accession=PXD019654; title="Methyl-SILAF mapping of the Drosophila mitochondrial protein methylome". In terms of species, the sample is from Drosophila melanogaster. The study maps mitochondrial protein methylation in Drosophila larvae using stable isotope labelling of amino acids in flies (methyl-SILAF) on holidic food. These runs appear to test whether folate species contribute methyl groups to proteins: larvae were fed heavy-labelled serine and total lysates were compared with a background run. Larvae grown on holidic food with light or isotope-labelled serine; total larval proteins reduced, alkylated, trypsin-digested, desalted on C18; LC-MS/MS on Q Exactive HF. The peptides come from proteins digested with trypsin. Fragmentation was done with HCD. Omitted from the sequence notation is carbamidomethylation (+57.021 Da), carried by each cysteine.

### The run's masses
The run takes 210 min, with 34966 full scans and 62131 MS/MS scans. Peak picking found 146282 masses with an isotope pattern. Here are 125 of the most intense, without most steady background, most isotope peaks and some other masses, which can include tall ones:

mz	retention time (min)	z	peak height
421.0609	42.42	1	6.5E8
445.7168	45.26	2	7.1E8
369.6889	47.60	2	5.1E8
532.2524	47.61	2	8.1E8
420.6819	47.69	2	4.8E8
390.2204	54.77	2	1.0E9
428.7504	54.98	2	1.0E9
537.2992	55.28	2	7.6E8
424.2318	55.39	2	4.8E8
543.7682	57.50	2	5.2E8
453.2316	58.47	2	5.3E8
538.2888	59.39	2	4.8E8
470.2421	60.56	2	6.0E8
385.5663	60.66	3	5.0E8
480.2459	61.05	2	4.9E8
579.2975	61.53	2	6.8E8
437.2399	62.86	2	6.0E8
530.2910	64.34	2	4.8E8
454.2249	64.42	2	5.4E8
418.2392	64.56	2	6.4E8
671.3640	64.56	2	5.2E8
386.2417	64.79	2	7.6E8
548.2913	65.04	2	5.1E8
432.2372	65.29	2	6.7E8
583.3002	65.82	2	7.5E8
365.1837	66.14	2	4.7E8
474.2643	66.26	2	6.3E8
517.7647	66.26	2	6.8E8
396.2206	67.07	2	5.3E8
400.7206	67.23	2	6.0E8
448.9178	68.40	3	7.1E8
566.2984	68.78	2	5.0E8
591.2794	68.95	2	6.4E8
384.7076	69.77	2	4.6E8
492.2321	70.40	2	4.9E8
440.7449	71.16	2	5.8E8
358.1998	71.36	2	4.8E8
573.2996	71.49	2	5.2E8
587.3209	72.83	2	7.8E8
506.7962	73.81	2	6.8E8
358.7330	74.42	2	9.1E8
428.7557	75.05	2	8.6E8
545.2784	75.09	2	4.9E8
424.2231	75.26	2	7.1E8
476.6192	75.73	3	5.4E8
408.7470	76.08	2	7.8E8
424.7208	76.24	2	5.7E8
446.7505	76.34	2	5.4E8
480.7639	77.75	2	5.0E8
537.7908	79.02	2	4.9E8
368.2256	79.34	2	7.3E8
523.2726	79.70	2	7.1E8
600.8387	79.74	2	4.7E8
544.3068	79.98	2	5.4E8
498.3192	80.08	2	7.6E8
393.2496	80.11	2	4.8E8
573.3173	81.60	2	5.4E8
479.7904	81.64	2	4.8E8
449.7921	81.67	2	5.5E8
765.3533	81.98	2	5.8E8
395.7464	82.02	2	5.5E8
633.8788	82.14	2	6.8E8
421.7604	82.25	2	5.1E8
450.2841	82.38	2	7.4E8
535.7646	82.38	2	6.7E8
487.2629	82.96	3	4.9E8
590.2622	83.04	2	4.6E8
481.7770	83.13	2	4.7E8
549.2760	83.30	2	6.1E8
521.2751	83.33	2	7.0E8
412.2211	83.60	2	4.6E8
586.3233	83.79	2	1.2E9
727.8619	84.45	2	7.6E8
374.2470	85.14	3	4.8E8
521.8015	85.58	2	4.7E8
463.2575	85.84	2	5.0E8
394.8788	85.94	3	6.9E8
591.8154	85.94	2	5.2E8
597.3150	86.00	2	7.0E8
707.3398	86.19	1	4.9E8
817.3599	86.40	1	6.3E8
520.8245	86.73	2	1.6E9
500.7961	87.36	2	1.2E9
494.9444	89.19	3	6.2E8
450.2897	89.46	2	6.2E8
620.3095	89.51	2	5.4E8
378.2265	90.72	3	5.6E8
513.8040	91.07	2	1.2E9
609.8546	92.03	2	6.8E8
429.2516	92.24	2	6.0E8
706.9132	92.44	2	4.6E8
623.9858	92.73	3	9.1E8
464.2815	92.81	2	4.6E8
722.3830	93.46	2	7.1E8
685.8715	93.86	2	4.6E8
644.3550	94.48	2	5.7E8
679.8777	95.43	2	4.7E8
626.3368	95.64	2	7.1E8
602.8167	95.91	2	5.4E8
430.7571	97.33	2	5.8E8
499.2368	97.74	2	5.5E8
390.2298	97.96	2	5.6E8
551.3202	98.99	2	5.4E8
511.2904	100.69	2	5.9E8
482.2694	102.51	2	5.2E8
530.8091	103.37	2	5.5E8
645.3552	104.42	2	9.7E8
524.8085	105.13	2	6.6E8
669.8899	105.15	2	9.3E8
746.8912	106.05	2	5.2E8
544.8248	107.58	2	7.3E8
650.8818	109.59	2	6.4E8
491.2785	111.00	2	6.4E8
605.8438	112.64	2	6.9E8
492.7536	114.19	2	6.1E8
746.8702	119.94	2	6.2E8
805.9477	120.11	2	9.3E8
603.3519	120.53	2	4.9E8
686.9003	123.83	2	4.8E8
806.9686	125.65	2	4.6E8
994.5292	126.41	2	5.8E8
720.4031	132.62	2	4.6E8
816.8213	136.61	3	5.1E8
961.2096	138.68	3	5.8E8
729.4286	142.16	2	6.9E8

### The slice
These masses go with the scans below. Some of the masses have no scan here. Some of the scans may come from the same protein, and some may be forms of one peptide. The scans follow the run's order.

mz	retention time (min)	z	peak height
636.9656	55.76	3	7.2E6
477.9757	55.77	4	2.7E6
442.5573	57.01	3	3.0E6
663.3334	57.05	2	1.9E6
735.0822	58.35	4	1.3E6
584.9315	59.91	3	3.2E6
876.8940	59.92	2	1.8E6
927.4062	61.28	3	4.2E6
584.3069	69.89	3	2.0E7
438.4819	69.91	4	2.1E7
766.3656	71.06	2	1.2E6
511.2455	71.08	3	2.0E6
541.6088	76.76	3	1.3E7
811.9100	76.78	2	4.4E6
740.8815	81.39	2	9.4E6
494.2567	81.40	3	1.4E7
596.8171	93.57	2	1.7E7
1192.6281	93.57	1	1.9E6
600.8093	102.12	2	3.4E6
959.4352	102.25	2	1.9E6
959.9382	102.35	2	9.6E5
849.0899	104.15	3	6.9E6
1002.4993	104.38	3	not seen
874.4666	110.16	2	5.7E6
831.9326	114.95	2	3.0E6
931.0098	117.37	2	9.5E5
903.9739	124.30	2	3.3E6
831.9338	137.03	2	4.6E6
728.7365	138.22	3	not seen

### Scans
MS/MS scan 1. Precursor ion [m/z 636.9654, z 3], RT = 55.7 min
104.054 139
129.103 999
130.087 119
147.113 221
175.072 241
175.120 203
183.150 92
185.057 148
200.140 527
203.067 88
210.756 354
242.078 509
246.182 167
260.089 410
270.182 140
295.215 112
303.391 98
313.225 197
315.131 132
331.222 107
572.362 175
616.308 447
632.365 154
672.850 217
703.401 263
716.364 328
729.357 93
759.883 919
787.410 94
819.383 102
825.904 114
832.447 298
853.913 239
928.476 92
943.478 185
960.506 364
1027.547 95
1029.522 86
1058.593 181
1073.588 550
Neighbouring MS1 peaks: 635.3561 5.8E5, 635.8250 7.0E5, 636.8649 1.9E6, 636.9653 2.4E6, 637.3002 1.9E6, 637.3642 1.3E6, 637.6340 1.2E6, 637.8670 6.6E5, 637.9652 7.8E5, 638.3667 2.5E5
Interpreted peaks:
175.120: y1
331.222: y2
787.410: y6
616.308: y11++
672.850: y12++
716.364: y13++
759.883: y14++
853.913: y16++
203.067: b2
260.089: b3
185.057: b2-H2O
242.078: b3-H2O
175.072: a2
104.054: immonium M
Sequences that fit:
1. DSGMSSLGGSKDETPERR | secure
From: Mitochondrial import receptor subunit TOM22 homolog (mge, Q9VZL1)

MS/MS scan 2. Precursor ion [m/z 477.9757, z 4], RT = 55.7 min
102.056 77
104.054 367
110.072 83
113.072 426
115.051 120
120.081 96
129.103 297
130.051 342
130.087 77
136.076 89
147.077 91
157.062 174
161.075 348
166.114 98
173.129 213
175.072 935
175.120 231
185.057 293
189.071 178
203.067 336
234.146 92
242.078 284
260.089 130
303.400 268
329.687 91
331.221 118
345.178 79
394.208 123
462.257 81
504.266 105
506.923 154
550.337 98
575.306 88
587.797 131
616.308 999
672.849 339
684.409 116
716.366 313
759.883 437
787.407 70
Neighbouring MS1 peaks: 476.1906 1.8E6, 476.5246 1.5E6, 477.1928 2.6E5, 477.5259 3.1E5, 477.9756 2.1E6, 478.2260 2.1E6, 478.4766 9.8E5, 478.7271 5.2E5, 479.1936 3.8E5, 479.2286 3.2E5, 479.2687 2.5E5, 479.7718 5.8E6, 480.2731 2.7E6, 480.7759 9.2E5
The same neutral mass as scan 1, at another charge and at about the same time. Shared peaks include that scan's b3, y1, y2, y6, y11++, y12++, y13++ and y14++.
Interpreted peaks:
175.120: y1
331.221: y2
166.114: y2++
329.687: y5++
787.407: y6
394.208: y6++
587.797: y10++
616.308: y11++
672.849: y12++
716.366: y13++
759.883: y14++
506.923: y14+++
203.067: b2
260.089: b3
185.057: b2-H2O
242.078: b3-H2O
175.072: a2
115.051: internal GG
161.075: internal GM-CO
189.071: internal GM
345.178: internal SSLG
102.056: immonium E
104.054: immonium M
Sequences that fit:
1. DSGMSSLGGSKDETPERR | secure
From: Mitochondrial import receptor subunit TOM22 homolog (mge, Q9VZL1)

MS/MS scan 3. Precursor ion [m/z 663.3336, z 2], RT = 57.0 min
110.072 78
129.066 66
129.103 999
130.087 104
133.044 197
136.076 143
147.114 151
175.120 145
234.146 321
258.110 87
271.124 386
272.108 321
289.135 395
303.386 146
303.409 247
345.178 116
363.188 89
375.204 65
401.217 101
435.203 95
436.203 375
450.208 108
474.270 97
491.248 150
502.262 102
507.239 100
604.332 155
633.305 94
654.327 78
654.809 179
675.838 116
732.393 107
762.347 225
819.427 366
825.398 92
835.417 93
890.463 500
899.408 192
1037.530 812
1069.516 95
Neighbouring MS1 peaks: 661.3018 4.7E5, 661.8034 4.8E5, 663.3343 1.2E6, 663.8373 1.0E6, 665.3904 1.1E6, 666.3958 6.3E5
Interpreted peaks:
147.114: y1
234.146: y2
363.188: y3
491.248: y4
604.332: y5
732.393: y6
819.427: y7
890.463: y8
1037.530: y9
289.135: b2
436.203: b3
507.239: b4
835.417: b7
129.103: y1-H2O
130.087: y1-NH3
345.178: y3-H2O
271.124: b2-H2O
272.108: b2-NH3
133.044: a1
654.327: prec-H2O++
Sequences that fit:
1. CKFASQIQESK | secure
From: Mitochondrial import receptor subunit TOM40 homolog 1 (Tom40, Q9U4L6)
Likely also present: EQGLHEMTPER, 2+, precursor 663.81. Ions: y1 175.120, b2 258.110, y3 401.217, y4 502.262, y5 633.305, y6 762.347, y7 899.408, y9 1069.516

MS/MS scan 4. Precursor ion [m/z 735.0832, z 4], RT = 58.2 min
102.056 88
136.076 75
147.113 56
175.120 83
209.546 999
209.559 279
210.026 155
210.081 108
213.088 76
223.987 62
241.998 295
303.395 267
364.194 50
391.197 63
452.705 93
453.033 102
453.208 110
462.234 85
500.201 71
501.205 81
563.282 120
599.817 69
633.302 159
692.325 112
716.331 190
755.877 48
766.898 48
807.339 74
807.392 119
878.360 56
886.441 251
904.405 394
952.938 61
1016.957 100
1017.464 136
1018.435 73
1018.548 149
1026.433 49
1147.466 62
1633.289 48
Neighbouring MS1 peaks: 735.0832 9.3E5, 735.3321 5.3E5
Interpreted peaks:
175.120: y1
391.197: y3
462.234: y4
563.282: y5
692.325: y6
904.405: y8
452.705: y8++
886.441: b9
755.877: b14++
1016.957: b18++
102.056: immonium E
136.076: immonium Y
453.208: y8++ isotope
1017.464: b18++ isotope
Sequences that fit:
1. RAVAATSNDPQRENYDDEPDETASER via the M+1 peak | probable
From: Mitochondrial import receptor subunit TOM22 homolog (mge, Q9VZL1)

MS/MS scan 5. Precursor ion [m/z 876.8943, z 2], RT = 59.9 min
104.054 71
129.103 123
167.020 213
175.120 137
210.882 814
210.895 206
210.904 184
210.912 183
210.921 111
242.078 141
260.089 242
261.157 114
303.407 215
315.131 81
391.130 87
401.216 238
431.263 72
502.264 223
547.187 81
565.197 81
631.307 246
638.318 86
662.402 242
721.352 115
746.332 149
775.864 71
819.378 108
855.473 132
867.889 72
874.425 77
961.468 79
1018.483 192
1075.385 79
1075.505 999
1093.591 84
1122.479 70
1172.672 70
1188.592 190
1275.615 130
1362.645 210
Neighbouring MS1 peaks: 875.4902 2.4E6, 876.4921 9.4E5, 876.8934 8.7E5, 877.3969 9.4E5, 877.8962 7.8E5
Relative to scan 2, this peptide measures about 156.10 Da lighter. The peaks in common include that scan's b3 and y1. Moved by the same mass, divided by the ion's charge: scan 2's y6 to 631.307 (y5 here), y13++ to 638.318 (y12++ here).
Interpreted peaks:
175.120: y1
401.216: y3
502.264: y4
631.307: y5
746.332: y6
874.425: y7
961.468: y8
1018.483: y9
1075.505: y10
1188.592: y11
1275.615: y12
638.318: y12++
1362.645: y13
775.864: y15++
819.378: y16++
260.089: b3
391.130: b4
565.197: b6
1122.479: b12
242.078: b3-H2O
547.187: b6-H2O
867.889: prec-H2O++
104.054: immonium M
Sequences that fit:
1. DSGMSSLGGSKDETPER | secure
From: Mitochondrial import receptor subunit TOM22 homolog (mge, Q9VZL1)

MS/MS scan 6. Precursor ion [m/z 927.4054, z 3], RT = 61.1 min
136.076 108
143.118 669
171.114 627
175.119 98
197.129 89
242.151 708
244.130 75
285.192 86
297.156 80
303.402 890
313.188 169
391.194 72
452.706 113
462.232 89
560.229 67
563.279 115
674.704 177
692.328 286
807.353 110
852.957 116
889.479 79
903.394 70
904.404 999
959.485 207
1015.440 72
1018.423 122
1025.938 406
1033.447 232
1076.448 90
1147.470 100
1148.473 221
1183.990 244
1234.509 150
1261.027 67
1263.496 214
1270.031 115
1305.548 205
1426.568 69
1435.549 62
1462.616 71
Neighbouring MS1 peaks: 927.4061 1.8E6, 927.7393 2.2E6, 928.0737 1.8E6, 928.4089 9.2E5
Interpreted peaks:
175.119: y1
391.194: y3
462.232: y4
563.279: y5
692.328: y6
807.353: y7
904.404: y8
452.706: y8++
1033.447: y9
1148.473: y10
1263.496: y11
1426.568: y12
1025.938: y17++
1183.990: y20++
1234.509: y21++
1270.031: y22++
1305.548: y23++
171.114: b2
242.151: b3
313.188: b4
1015.440: y9-H2O
1261.027: y22-H2O++
143.118: a2
285.192: a4
244.130: internal AAT
136.076: immonium Y
Sequences that fit:
1. AVAATSNDPQRENYDDEPDETASER | secure
From: Mitochondrial import receptor subunit TOM22 homolog (mge, Q9VZL1)

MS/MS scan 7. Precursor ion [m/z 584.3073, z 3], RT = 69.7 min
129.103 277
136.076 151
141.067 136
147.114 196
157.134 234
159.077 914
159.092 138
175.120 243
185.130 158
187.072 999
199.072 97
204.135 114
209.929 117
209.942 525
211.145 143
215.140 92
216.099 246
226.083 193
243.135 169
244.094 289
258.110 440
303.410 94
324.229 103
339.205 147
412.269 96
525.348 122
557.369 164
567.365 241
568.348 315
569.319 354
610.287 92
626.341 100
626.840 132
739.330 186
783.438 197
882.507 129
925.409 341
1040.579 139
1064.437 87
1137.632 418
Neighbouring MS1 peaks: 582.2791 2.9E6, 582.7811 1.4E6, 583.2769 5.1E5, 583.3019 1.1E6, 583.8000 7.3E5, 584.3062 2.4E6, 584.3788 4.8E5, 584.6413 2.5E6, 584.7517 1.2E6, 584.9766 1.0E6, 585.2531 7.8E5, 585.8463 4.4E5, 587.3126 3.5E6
Interpreted peaks:
147.114: y1
412.269: y3
525.348: y4
783.438: y6
882.507: y7
1040.579: y9
1137.632: y10
569.319: y10++
626.341: y11++
187.072: b2
258.110: b3
129.103: y1-H2O
159.077: a2
157.134: internal AL-CO
185.130: internal AL
215.140: internal LE-CO
216.099: internal EN-CO
226.083: internal EN-H2O
243.135: internal LE
244.094: internal EN
626.840: y11++ isotope
Sequences that fit:
1. DAALENPGTVEELHKK | secure
From: Mitochondrial import receptor subunit TOM40 homolog 1 (Tom40, Q9U4L6)

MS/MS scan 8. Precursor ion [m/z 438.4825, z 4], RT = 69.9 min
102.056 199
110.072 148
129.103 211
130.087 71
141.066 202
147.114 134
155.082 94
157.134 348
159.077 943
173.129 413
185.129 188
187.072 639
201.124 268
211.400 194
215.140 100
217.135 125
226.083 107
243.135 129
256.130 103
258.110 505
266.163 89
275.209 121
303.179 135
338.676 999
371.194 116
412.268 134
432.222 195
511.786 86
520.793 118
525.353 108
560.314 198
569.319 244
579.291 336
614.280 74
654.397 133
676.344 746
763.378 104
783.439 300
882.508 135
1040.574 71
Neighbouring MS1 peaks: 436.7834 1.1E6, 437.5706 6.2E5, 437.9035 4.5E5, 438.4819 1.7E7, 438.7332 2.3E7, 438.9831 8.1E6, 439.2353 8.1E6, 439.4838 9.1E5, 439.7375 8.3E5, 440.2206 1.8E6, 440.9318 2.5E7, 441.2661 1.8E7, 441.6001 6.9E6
The same neutral mass as scan 7, in a different charge state and at about the same time. Recurring here: scan 7's b3, y1, y3, y4, y6, y7, y9 and y10++.
Interpreted peaks:
147.114: y1
275.209: y2
412.268: y3
525.353: y4
654.397: y5
783.439: y6
882.508: y7
1040.574: y9
520.793: y9++
569.319: y10++
187.072: b2
258.110: b3
371.194: b4
614.280: b6
129.103: y1-H2O
130.087: y1-NH3
511.786: y9-H2O++
560.314: y10-H2O++
159.077: a2
155.082: internal PG
157.134: internal AL-CO
173.129: internal TV-CO
185.129: internal AL
201.124: internal TV
215.140: internal LE-CO
243.135: internal LE
256.130: internal PGT
266.163: internal HK
102.056: immonium E
110.072: immonium H
Sequences that fit:
1. DAALENPGTVEELHKK | secure
From: Mitochondrial import receptor subunit TOM40 homolog 1 (Tom40, Q9U4L6)

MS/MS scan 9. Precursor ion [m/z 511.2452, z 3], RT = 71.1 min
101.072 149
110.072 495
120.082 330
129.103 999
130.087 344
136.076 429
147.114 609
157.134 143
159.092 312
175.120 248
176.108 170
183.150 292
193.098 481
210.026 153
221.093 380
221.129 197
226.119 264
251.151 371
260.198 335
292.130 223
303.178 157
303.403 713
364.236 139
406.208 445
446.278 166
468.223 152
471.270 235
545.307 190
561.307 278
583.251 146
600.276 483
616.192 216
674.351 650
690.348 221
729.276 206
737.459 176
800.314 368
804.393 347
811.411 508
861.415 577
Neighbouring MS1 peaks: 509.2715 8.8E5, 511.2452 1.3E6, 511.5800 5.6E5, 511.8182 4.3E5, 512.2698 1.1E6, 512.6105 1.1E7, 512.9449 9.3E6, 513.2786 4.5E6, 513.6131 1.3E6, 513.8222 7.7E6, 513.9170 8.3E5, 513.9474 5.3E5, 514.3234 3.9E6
Interpreted peaks:
147.114: y1
260.198: y2
446.278: y3
561.307: y4
690.348: y5
804.393: y6
861.415: y7
600.276: b6
129.103: y1-H2O
130.087: y1-NH3
468.223: b5-H2O
583.251: b6-NH3
292.130: b6-NH3++
101.072: immonium Q
159.092: immonium W
Sequences that fit:
1. GGDKQNAGNEDWLK | secure
From: BNIP3, isoform A (BNIP3, Q9VPD6)

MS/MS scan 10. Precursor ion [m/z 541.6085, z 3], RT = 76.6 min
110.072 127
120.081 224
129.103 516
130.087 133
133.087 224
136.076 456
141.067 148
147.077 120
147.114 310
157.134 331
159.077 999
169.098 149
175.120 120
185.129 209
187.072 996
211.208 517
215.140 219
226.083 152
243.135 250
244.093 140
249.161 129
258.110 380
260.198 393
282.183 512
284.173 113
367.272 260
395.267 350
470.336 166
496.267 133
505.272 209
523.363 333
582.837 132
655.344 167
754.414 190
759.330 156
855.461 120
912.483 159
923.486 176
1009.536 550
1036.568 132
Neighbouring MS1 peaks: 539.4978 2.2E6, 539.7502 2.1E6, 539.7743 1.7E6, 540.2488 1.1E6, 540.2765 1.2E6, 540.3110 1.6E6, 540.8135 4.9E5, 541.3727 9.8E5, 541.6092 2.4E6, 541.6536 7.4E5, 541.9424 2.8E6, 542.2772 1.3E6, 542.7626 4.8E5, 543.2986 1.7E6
Against scan 7, this peptide measures about 128.10 Da lighter. Recurring here: that scan's b2, b3 and y1. Shifted by that mass: scan 7's y3 to 284.173 (y2 here), y6 to 655.344 (y5 here), y7 to 754.414 (y6 here), y9 to 912.483 (y8 here), y10 to 1009.536 (y9 here).
Interpreted peaks:
147.114: y1
284.173: y2
655.344: y5
754.414: y6
855.461: y7
912.483: y8
1009.536: y9
505.272: y9++
187.072: b2
258.110: b3
129.103: y1-H2O
130.087: y1-NH3
496.267: y9-H2O++
159.077: a2
157.134: internal AL-CO
185.129: internal AL
215.140: internal LE-CO
226.083: internal EN-H2O
243.135: internal LE
244.093: internal EN
110.072: immonium H
Sequences that fit:
1. DAALENPGTVEELHK | secure
From: Mitochondrial import receptor subunit TOM40 homolog 1 (Tom40, Q9U4L6)

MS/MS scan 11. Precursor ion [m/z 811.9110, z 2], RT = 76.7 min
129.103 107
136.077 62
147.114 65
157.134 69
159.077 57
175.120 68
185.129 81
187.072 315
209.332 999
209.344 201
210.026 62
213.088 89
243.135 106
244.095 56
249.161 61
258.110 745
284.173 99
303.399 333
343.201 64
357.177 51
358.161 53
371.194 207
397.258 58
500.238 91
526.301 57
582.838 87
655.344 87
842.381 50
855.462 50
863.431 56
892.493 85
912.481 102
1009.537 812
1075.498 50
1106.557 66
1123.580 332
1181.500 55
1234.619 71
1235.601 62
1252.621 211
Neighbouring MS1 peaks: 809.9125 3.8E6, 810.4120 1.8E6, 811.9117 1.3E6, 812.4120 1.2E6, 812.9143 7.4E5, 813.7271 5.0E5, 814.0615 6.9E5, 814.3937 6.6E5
Same neutral mass as scan 10, at another charge and at about the same time. Shared peaks include that scan's b2, b3, y1, y2, y5, y7, y8 and y9.
Interpreted peaks:
147.114: y1
284.173: y2
397.258: y3
526.301: y4
655.344: y5
855.462: y7
912.481: y8
1009.537: y9
1123.580: y10
1252.621: y11
187.072: b2
258.110: b3
371.194: b4
500.238: b5
129.103: y1-H2O
1106.557: y10-NH3
1234.619: y11-H2O
1235.601: y11-NH3
159.077: a2
343.201: a4
157.134: internal AL-CO
185.129: internal AL
243.135: internal LE
244.095: internal EN
357.177: internal LEN
358.161: internal VEE
Sequences that fit:
1. DAALENPGTVEELHK | secure
From: Mitochondrial import receptor subunit TOM40 homolog 1 (Tom40, Q9U4L6)

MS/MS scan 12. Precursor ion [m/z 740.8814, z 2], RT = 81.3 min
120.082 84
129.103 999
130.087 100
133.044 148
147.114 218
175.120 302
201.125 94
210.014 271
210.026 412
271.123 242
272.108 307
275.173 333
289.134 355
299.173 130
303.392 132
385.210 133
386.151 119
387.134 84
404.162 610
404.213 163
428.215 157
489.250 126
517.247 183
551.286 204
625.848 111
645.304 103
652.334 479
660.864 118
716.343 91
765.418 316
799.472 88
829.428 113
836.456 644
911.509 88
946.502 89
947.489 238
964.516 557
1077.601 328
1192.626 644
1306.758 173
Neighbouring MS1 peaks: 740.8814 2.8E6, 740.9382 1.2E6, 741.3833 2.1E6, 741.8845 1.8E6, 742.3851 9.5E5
Interpreted peaks:
147.114: y1
275.173: y3
404.213: y4
551.286: y5
652.334: y6
765.418: y7
836.456: y8
964.516: y9
1077.601: y10
1192.626: y11
660.864: y12++
289.134: b2
404.162: b3
517.247: b4
645.304: b5
716.343: b6
829.428: b7
129.103: y1-H2O
130.087: y1-NH3
201.125: y2-NH3
946.502: y9-H2O
947.489: y9-NH3
271.123: b2-H2O
272.108: b2-NH3
386.151: b3-H2O
387.134: b3-NH3
133.044: a1
489.250: a4
428.215: internal DIQA
120.082: immonium F
Sequences that fit:
1. CKDIQAITFEGAK | secure
From: Mitochondrial import receptor subunit TOM40 homolog 1 (Tom40, Q9U4L6)

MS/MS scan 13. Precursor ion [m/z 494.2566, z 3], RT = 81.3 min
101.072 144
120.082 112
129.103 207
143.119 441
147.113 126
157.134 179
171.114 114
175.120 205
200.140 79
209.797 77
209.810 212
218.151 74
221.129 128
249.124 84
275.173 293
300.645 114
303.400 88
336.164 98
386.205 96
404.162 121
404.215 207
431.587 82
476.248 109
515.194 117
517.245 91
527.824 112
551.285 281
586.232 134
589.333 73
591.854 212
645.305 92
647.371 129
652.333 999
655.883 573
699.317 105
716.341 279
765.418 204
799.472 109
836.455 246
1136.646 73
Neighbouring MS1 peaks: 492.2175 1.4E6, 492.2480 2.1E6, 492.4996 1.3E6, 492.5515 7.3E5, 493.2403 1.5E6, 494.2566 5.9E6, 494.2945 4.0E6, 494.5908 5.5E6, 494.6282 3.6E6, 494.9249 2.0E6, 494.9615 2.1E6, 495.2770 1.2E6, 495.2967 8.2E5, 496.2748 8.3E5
The same neutral mass as scan 12, at another charge and at about the same time. Shared peaks include scan 12's b6, y1, y3, y4, y5, y6, y7 and y8.
Interpreted peaks:
147.113: y1
218.151: y2
275.173: y3
404.215: y4
551.285: y5
652.333: y6
765.418: y7
836.455: y8
404.162: b3
517.245: b4
645.305: b5
716.341: b6
129.103: y1-H2O
200.140: y2-H2O
386.205: y4-H2O
699.317: b6-NH3
221.129: internal TF-CO
249.124: internal TF
101.072: immonium Q
120.082: immonium F
Sequences that fit:
1. CKDIQAITFEGAK | secure
From: Mitochondrial import receptor subunit TOM40 homolog 1 (Tom40, Q9U4L6)

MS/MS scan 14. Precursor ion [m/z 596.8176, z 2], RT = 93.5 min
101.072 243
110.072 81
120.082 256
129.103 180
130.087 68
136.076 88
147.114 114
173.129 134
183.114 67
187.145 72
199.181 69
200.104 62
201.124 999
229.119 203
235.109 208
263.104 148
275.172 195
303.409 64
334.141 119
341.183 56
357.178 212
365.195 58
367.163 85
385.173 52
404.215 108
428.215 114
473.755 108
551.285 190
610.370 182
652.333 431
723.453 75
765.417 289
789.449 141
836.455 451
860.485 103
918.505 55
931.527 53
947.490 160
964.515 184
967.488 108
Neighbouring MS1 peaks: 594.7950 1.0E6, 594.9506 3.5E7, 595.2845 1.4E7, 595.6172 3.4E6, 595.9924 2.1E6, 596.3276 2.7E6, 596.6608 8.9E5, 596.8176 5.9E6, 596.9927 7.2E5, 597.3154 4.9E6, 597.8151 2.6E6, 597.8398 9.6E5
Relative to scan 13, the neutral mass is about 288.13 Da lighter. Shared peaks include scan 13's y1, y3, y4, y5, y6, y7 and y8. Shifted by that mass: that scan's b4 to 229.119 (b2 here), b5 to 357.178 (b3 here), b6 to 428.215 (b4 here).
Interpreted peaks:
147.114: y1
275.172: y3
404.215: y4
551.285: y5
652.333: y6
765.417: y7
836.455: y8
964.515: y9
229.119: b2
357.178: b3
428.215: b4
129.103: y1-H2O
130.087: y1-NH3
947.490: y9-NH3
473.755: y9-H2O++
201.124: a2
200.104: internal QA
101.072: immonium Q
120.082: immonium F
Sequences that fit:
1. DIQAITFEGAK | secure
From: Mitochondrial import receptor subunit TOM40 homolog 1 (Tom40, Q9U4L6)
Likely also present: DFAAGGISAAVSK, 2+, precursor 597.31. Ions: b2 263.104, b3 334.141, y9 789.449, y10 860.485, y11 931.527

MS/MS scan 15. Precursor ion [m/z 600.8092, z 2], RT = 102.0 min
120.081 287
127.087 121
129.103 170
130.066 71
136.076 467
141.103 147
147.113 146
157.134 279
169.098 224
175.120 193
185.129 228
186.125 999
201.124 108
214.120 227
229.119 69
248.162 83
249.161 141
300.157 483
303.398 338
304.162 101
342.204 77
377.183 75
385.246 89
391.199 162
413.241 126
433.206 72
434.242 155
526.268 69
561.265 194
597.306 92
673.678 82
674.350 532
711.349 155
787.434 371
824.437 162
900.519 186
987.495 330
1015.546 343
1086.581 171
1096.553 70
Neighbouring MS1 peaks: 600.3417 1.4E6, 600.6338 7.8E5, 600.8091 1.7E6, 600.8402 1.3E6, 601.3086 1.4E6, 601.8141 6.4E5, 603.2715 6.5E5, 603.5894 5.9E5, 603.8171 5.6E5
Interpreted peaks:
147.113: y1
248.162: y2
434.242: y3
597.306: y4
711.349: y5
824.437: y6
987.495: y7
214.120: b2
377.183: b3
129.103: y1-H2O
186.125: a2
391.199: internal YIN
136.076: immonium Y
Sequences that fit:
1. NVYINYWTK | secure
From: BNIP3, isoform A (BNIP3, Q9VPD6)
Likely also present: LADLLLQEER, 2+, precursor 600.34. Ions: y1 175.120, b2 185.129, b3 300.157, y2 304.162, b4 413.241, y3 433.206, y4 561.265, y5 674.350, y6 787.434, y7 900.519, y8 1015.546, y9 1086.581

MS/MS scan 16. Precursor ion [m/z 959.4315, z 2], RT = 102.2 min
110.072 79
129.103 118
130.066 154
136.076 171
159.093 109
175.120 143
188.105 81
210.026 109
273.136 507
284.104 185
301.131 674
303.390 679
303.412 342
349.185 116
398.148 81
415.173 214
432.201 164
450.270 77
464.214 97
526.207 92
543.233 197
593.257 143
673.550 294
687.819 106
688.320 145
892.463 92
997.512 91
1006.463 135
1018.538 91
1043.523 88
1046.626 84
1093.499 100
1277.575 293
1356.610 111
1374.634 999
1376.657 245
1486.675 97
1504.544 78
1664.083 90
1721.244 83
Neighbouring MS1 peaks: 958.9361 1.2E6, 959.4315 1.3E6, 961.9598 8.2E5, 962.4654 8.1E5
Interpreted peaks:
175.120: y1
349.185: y3
464.214: y4
593.257: y5
1006.463: y8
1093.499: y9
1277.575: y11
1374.634: y12
687.819: y12++
301.131: b2
415.173: b3
543.233: b4
1356.610: y12-H2O
284.104: b2-NH3
398.148: b3-NH3
526.207: b4-NH3
273.136: a2
159.093: immonium W
688.320: y12++ isotope
Sequences that fit:
1. NWNQPPSSWNIEDSSR via the M+1 peak | secure
From: BNIP3, isoform A (BNIP3, Q9VPD6)

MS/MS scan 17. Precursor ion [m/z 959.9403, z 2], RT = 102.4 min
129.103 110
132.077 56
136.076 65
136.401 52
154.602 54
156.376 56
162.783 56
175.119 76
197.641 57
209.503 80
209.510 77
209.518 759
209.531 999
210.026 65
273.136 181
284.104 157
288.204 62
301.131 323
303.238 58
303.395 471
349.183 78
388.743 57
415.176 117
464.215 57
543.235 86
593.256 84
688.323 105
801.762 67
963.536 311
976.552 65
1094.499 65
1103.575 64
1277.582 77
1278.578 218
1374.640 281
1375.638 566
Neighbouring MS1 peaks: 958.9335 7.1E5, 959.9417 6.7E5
Interpreted peaks:
175.119: y1
349.183: y3
464.215: y4
593.256: y5
1277.582: y11
1374.640: y12
301.131: b2
415.176: b3
543.235: b4
688.323: y6-H2O
284.104: b2-NH3
273.136: a2
1278.578: y11 isotope
1375.638: y12 isotope
Sequences that fit:
1. NWNQPPSSWNIEDSSR via the M+2 peak | probable
2. NWNQPPSSWN[Deamidated]IEDSSR via the M+1 peak | outside chance
Deamidation and a 13C precursor both add about 1 Da.
From: BNIP3, isoform A (BNIP3, Q9VPD6)

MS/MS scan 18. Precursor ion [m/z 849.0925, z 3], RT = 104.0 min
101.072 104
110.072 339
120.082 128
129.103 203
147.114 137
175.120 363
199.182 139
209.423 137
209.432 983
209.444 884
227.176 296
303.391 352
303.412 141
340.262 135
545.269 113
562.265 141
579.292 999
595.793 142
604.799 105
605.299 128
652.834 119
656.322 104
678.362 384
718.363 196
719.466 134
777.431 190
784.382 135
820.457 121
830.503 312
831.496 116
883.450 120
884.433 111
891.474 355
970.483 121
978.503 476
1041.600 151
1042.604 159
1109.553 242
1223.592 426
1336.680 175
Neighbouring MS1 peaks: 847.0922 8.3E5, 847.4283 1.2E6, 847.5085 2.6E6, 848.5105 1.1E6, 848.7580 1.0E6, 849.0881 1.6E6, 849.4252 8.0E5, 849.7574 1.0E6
Interpreted peaks:
175.120: y1
579.292: y5
678.362: y6
777.431: y7
891.474: y8
978.503: y9
1109.553: y10
1223.592: y11
1336.680: y12
656.322: b6
784.382: b7
883.450: b8
970.483: b9
604.799: b11++
718.363: b13++
562.265: y5-NH3
545.269: b10-H2O++
595.793: b11-H2O++
652.834: b12-NH3++
101.072: immonium Q
110.072: immonium H
120.082: immonium F
605.299: b11++ isotope
Sequences that fit:
1. GLSNHFQVSHTINMSNVVPSGYR via the M+1 peak | secure
From: Mitochondrial import receptor subunit TOM40 homolog 1 (Tom40, Q9U4L6)

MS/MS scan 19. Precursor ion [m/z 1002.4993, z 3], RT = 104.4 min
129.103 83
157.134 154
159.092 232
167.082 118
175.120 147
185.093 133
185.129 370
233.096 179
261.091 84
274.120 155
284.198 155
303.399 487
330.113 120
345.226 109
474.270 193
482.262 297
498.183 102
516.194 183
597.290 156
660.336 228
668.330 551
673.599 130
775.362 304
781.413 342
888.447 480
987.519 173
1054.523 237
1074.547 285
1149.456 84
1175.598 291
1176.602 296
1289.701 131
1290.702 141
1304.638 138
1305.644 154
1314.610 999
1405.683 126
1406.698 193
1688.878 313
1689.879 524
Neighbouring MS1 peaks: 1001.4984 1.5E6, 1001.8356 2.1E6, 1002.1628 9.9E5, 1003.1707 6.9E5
Interpreted peaks: -
Sequences that fit: unassigned

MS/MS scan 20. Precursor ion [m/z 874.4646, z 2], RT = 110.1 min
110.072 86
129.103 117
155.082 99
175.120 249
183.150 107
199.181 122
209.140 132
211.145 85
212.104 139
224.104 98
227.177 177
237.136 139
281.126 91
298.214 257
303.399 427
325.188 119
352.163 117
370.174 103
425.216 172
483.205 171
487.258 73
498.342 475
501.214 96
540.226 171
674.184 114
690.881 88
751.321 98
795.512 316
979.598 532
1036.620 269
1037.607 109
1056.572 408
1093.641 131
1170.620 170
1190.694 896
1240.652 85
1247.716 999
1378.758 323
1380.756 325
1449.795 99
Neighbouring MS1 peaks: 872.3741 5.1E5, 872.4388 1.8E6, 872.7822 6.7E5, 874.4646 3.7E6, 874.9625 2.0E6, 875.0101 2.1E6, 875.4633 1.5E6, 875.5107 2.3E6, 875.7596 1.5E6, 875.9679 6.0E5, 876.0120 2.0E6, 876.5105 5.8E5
Interpreted peaks:
175.120: y1
498.342: y4
795.512: y7
979.598: y9
1036.620: y10
1093.641: y11
1190.694: y12
1247.716: y13
1378.758: y14
1449.795: y15
155.082: b2
212.104: b3
370.174: b5
501.214: b6
281.126: b4-H2O
352.163: b5-H2O
483.205: b6-H2O
540.226: b7-H2O
751.321: b10-H2O
183.150: internal LP-CO
199.181: internal LI-CO
211.145: internal LP
227.177: internal LI
Sequences that fit:
1. GPGSAMGPGGPSPSLPLIR | secure
From: Mitochondrial import receptor subunit TOM22 homolog (mge, Q9VZL1)

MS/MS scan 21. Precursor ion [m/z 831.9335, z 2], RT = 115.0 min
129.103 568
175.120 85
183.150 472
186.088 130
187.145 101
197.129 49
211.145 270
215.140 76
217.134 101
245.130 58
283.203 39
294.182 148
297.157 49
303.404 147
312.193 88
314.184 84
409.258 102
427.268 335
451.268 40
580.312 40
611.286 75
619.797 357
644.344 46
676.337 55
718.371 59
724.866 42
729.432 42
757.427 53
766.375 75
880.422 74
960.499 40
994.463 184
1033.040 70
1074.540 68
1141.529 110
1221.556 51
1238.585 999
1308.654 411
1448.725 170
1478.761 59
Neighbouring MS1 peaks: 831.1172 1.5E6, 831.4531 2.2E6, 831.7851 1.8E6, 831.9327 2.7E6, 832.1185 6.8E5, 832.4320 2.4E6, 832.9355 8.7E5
Interpreted peaks:
175.120: y1
451.268: y3
580.312: y4
766.375: y6
880.422: y7
994.463: y8
1141.529: y9
1238.585: y10
619.797: y10++
676.337: y11++
1448.725: y12
724.866: y12++
215.140: b2
312.193: b3
1221.556: y10-NH3
611.286: y10-NH3++
197.129: b2-H2O
294.182: b3-H2O
187.145: a2
183.150: internal PL-CO
211.145: internal PL
217.134: internal PF-CO
245.130: internal PF
Sequences that fit:
1. ITPLPFNNGEEYLR | secure
From: BNIP3, isoform A (BNIP3, Q9VPD6)
Likely also present: GQKIPIFSAAGLPHNEIAAQICR, 3+, precursor 831.12. Ions: b2 186.088, b3 314.184, b4 427.268, y6 718.371, y8 960.499, y9 1074.540, y11 1308.654, y13 1478.761

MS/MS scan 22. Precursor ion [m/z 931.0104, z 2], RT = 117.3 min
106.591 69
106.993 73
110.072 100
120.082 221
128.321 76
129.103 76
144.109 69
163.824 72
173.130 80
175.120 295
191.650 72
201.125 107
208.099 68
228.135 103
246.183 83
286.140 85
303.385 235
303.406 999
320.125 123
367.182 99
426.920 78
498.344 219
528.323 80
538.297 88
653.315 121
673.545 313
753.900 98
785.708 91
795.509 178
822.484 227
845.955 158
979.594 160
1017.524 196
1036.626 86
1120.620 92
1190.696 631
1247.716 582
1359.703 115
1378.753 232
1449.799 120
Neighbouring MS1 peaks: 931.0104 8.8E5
Against scan 20, the neutral mass is about 113.09 Da heavier. The peaks in common include that scan's y4, y7, y9, y10, y12, y13, y14 and y15.
Interpreted peaks:
175.120: y1
498.344: y4
795.509: y7
979.594: y9
1036.626: y10
1190.696: y12
1247.716: y13
1378.753: y14
1449.799: y15
845.955: y18++
653.315: b8-H2O
Sequences that fit:
1. LGPGSAMGPGGPSPSLPLIR | secure
From: Mitochondrial import receptor subunit TOM22 homolog (mge, Q9VZL1)

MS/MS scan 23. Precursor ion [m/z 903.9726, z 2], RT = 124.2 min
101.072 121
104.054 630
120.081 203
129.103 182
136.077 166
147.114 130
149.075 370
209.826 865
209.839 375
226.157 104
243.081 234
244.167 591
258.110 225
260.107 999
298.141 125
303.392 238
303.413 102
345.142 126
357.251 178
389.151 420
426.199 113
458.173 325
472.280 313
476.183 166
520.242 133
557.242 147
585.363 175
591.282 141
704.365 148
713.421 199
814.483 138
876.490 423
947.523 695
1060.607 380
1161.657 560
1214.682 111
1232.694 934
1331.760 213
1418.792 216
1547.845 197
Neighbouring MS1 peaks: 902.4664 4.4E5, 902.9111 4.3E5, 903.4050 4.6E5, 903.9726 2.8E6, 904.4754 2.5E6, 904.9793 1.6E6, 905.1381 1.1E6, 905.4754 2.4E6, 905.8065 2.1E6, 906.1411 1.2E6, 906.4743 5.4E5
Interpreted peaks:
147.114: y1
244.167: y2
357.251: y3
472.280: y4
585.363: y5
713.421: y6
876.490: y7
947.523: y8
1060.607: y9
1161.657: y10
1232.694: y11
1331.760: y12
1418.792: y13
1547.845: y14
260.107: b2
389.151: b3
476.183: b4
129.103: y1-H2O
226.157: y2-H2O
1214.682: y11-H2O
243.081: b2-NH3
458.173: b4-H2O
557.242: b5-H2O
258.110: internal QE
345.142: internal QES
520.242: internal YQID
101.072: immonium Q
104.054: immonium M
136.077: immonium Y
Sequences that fit:
1. MQESVATLAYQIDLPK | secure
From: Mitochondrial import receptor subunit TOM40 homolog 1 (Tom40, Q9U4L6)

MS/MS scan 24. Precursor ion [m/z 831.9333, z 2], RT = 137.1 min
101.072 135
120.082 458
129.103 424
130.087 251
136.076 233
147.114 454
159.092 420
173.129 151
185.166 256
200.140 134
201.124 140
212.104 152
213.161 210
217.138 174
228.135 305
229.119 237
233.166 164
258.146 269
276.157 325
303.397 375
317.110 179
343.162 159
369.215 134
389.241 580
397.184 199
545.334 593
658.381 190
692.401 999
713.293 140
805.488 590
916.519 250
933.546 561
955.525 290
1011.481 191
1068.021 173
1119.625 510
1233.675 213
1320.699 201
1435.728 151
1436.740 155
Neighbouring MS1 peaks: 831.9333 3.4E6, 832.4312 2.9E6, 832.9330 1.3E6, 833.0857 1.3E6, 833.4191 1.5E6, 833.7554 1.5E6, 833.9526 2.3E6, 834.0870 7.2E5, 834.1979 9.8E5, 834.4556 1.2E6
Interpreted peaks:
147.114: y1
276.157: y2
389.241: y3
545.334: y5
692.401: y6
805.488: y7
933.546: y8
1119.625: y9
1233.675: y10
1320.699: y11
1435.728: y12
228.135: b3
343.162: b4
129.103: y1-H2O
130.087: y1-NH3
258.146: y2-H2O
916.519: y8-NH3
713.293: b7-NH3
200.140: a3
185.166: internal VL-CO
201.124: internal ID-CO
213.161: internal VL
229.119: internal ID
317.110: internal DSN
101.072: immonium Q
120.082: immonium F
159.092: immonium W
1436.740: y12 isotope
Sequences that fit:
1. GGIDSNWQIFGVLEK | secure
From: Mitochondrial import receptor subunit TOM40 homolog 1 (Tom40, Q9U4L6)

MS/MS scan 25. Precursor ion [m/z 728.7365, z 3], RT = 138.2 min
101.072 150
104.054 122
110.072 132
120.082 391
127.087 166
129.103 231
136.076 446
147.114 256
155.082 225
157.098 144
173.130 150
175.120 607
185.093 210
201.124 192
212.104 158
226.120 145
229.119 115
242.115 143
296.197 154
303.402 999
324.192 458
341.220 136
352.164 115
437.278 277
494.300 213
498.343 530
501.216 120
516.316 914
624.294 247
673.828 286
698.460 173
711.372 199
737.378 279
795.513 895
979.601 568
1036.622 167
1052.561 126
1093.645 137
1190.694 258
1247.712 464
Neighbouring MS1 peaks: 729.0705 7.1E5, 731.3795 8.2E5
Relative to scan 22, this peptide measures about 323.18 Da heavier. The peaks in common include that scan's y1, y4, y7, y9, y10, y12 and y13.
Interpreted peaks:
175.120: y1
498.343: y4
698.460: y6
795.513: y7
979.601: y9
1036.622: y10
1093.645: y11
1190.694: y12
1247.712: y13
324.192: b3
437.278: b4
494.300: b5
341.220: y6-NH3++
296.197: a3
127.087: internal GP-CO
155.082: internal GP
157.098: internal PS-CO
173.130: internal SL-CO
185.093: internal PS
201.124: internal SL
212.104: internal GPG
242.115: internal PGS
501.216: internal PGSAMG
101.072: immonium Q
104.054: immonium M
Sequences that fit:
1. [Gln->pyro-Glu]-QVLLGPGSAMGPGGPSPSLPLIR | secure
From: Mitochondrial import receptor subunit TOM22 homolog (mge, Q9VZL1)

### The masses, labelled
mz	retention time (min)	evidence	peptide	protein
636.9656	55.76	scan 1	DSGMSSLGGSKDETPERR	mge
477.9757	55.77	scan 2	DSGMSSLGGSKDETPERR	mge
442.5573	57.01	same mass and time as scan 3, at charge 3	CKFASQIQESK	Tom40
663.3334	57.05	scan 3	CKFASQIQESK	Tom40
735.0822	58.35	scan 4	RAVAATSNDPQRENYDDEPDETASER via the M+1 peak	mge
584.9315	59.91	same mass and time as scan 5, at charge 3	DSGMSSLGGSKDETPER	mge
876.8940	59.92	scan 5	DSGMSSLGGSKDETPER	mge
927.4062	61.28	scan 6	AVAATSNDPQRENYDDEPDETASER	mge
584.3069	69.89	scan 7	DAALENPGTVEELHKK	Tom40
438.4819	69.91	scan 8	DAALENPGTVEELHKK	Tom40
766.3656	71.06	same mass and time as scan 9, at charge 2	GGDKQNAGNEDWLK	BNIP3
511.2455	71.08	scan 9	GGDKQNAGNEDWLK	BNIP3
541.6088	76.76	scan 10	DAALENPGTVEELHK	Tom40
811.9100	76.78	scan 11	DAALENPGTVEELHK	Tom40
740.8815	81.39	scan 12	CKDIQAITFEGAK	Tom40
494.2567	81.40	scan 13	CKDIQAITFEGAK	Tom40
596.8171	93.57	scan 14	DIQAITFEGAK	Tom40
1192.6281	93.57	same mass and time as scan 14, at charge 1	DIQAITFEGAK	Tom40
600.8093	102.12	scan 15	NVYINYWTK	BNIP3
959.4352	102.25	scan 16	NWNQPPSSWNIEDSSR via the M+1 peak	BNIP3
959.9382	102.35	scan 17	NWNQPPSSWNIEDSSR via the M+2 peak	BNIP3
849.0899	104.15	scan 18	GLSNHFQVSHTINMSNVVPSGYR via the M+1 peak	Tom40
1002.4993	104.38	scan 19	no label	-
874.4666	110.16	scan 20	GPGSAMGPGGPSPSLPLIR	mge
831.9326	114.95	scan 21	ITPLPFNNGEEYLR	BNIP3
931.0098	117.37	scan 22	LGPGSAMGPGGPSPSLPLIR	mge
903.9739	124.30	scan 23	MQESVATLAYQIDLPK	Tom40
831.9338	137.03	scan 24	GGIDSNWQIFGVLEK	Tom40
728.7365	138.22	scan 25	[Gln->pyro-Glu]-QVLLGPGSAMGPGGPSPSLPLIR	mge

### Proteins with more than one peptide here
- Scans 1, 2, 4, 5, 6, 20, 22 and 25: 7 peptides of Mitochondrial import receptor subunit TOM22 homolog (mge, Q9VZL1). These scans cover residues 13-55 and 126-148 of its 148 residues.
- Scans 3, 7, 8, 10, 11, 12, 13, 14, 18, 23 and 24: 8 peptides of Mitochondrial import receptor subunit TOM40 homolog 1 (Tom40, Q9U4L6). These scans cover residues 54-82, 88-110, 154-164, 277-292 and 299-313 of its 344 residues.
- Scans 9, 15, 16, 17 and 21: 4 peptides of BNIP3, isoform A (BNIP3, Q9VPD6). These scans cover residues 34-47 and 96-134 of its 201 residues.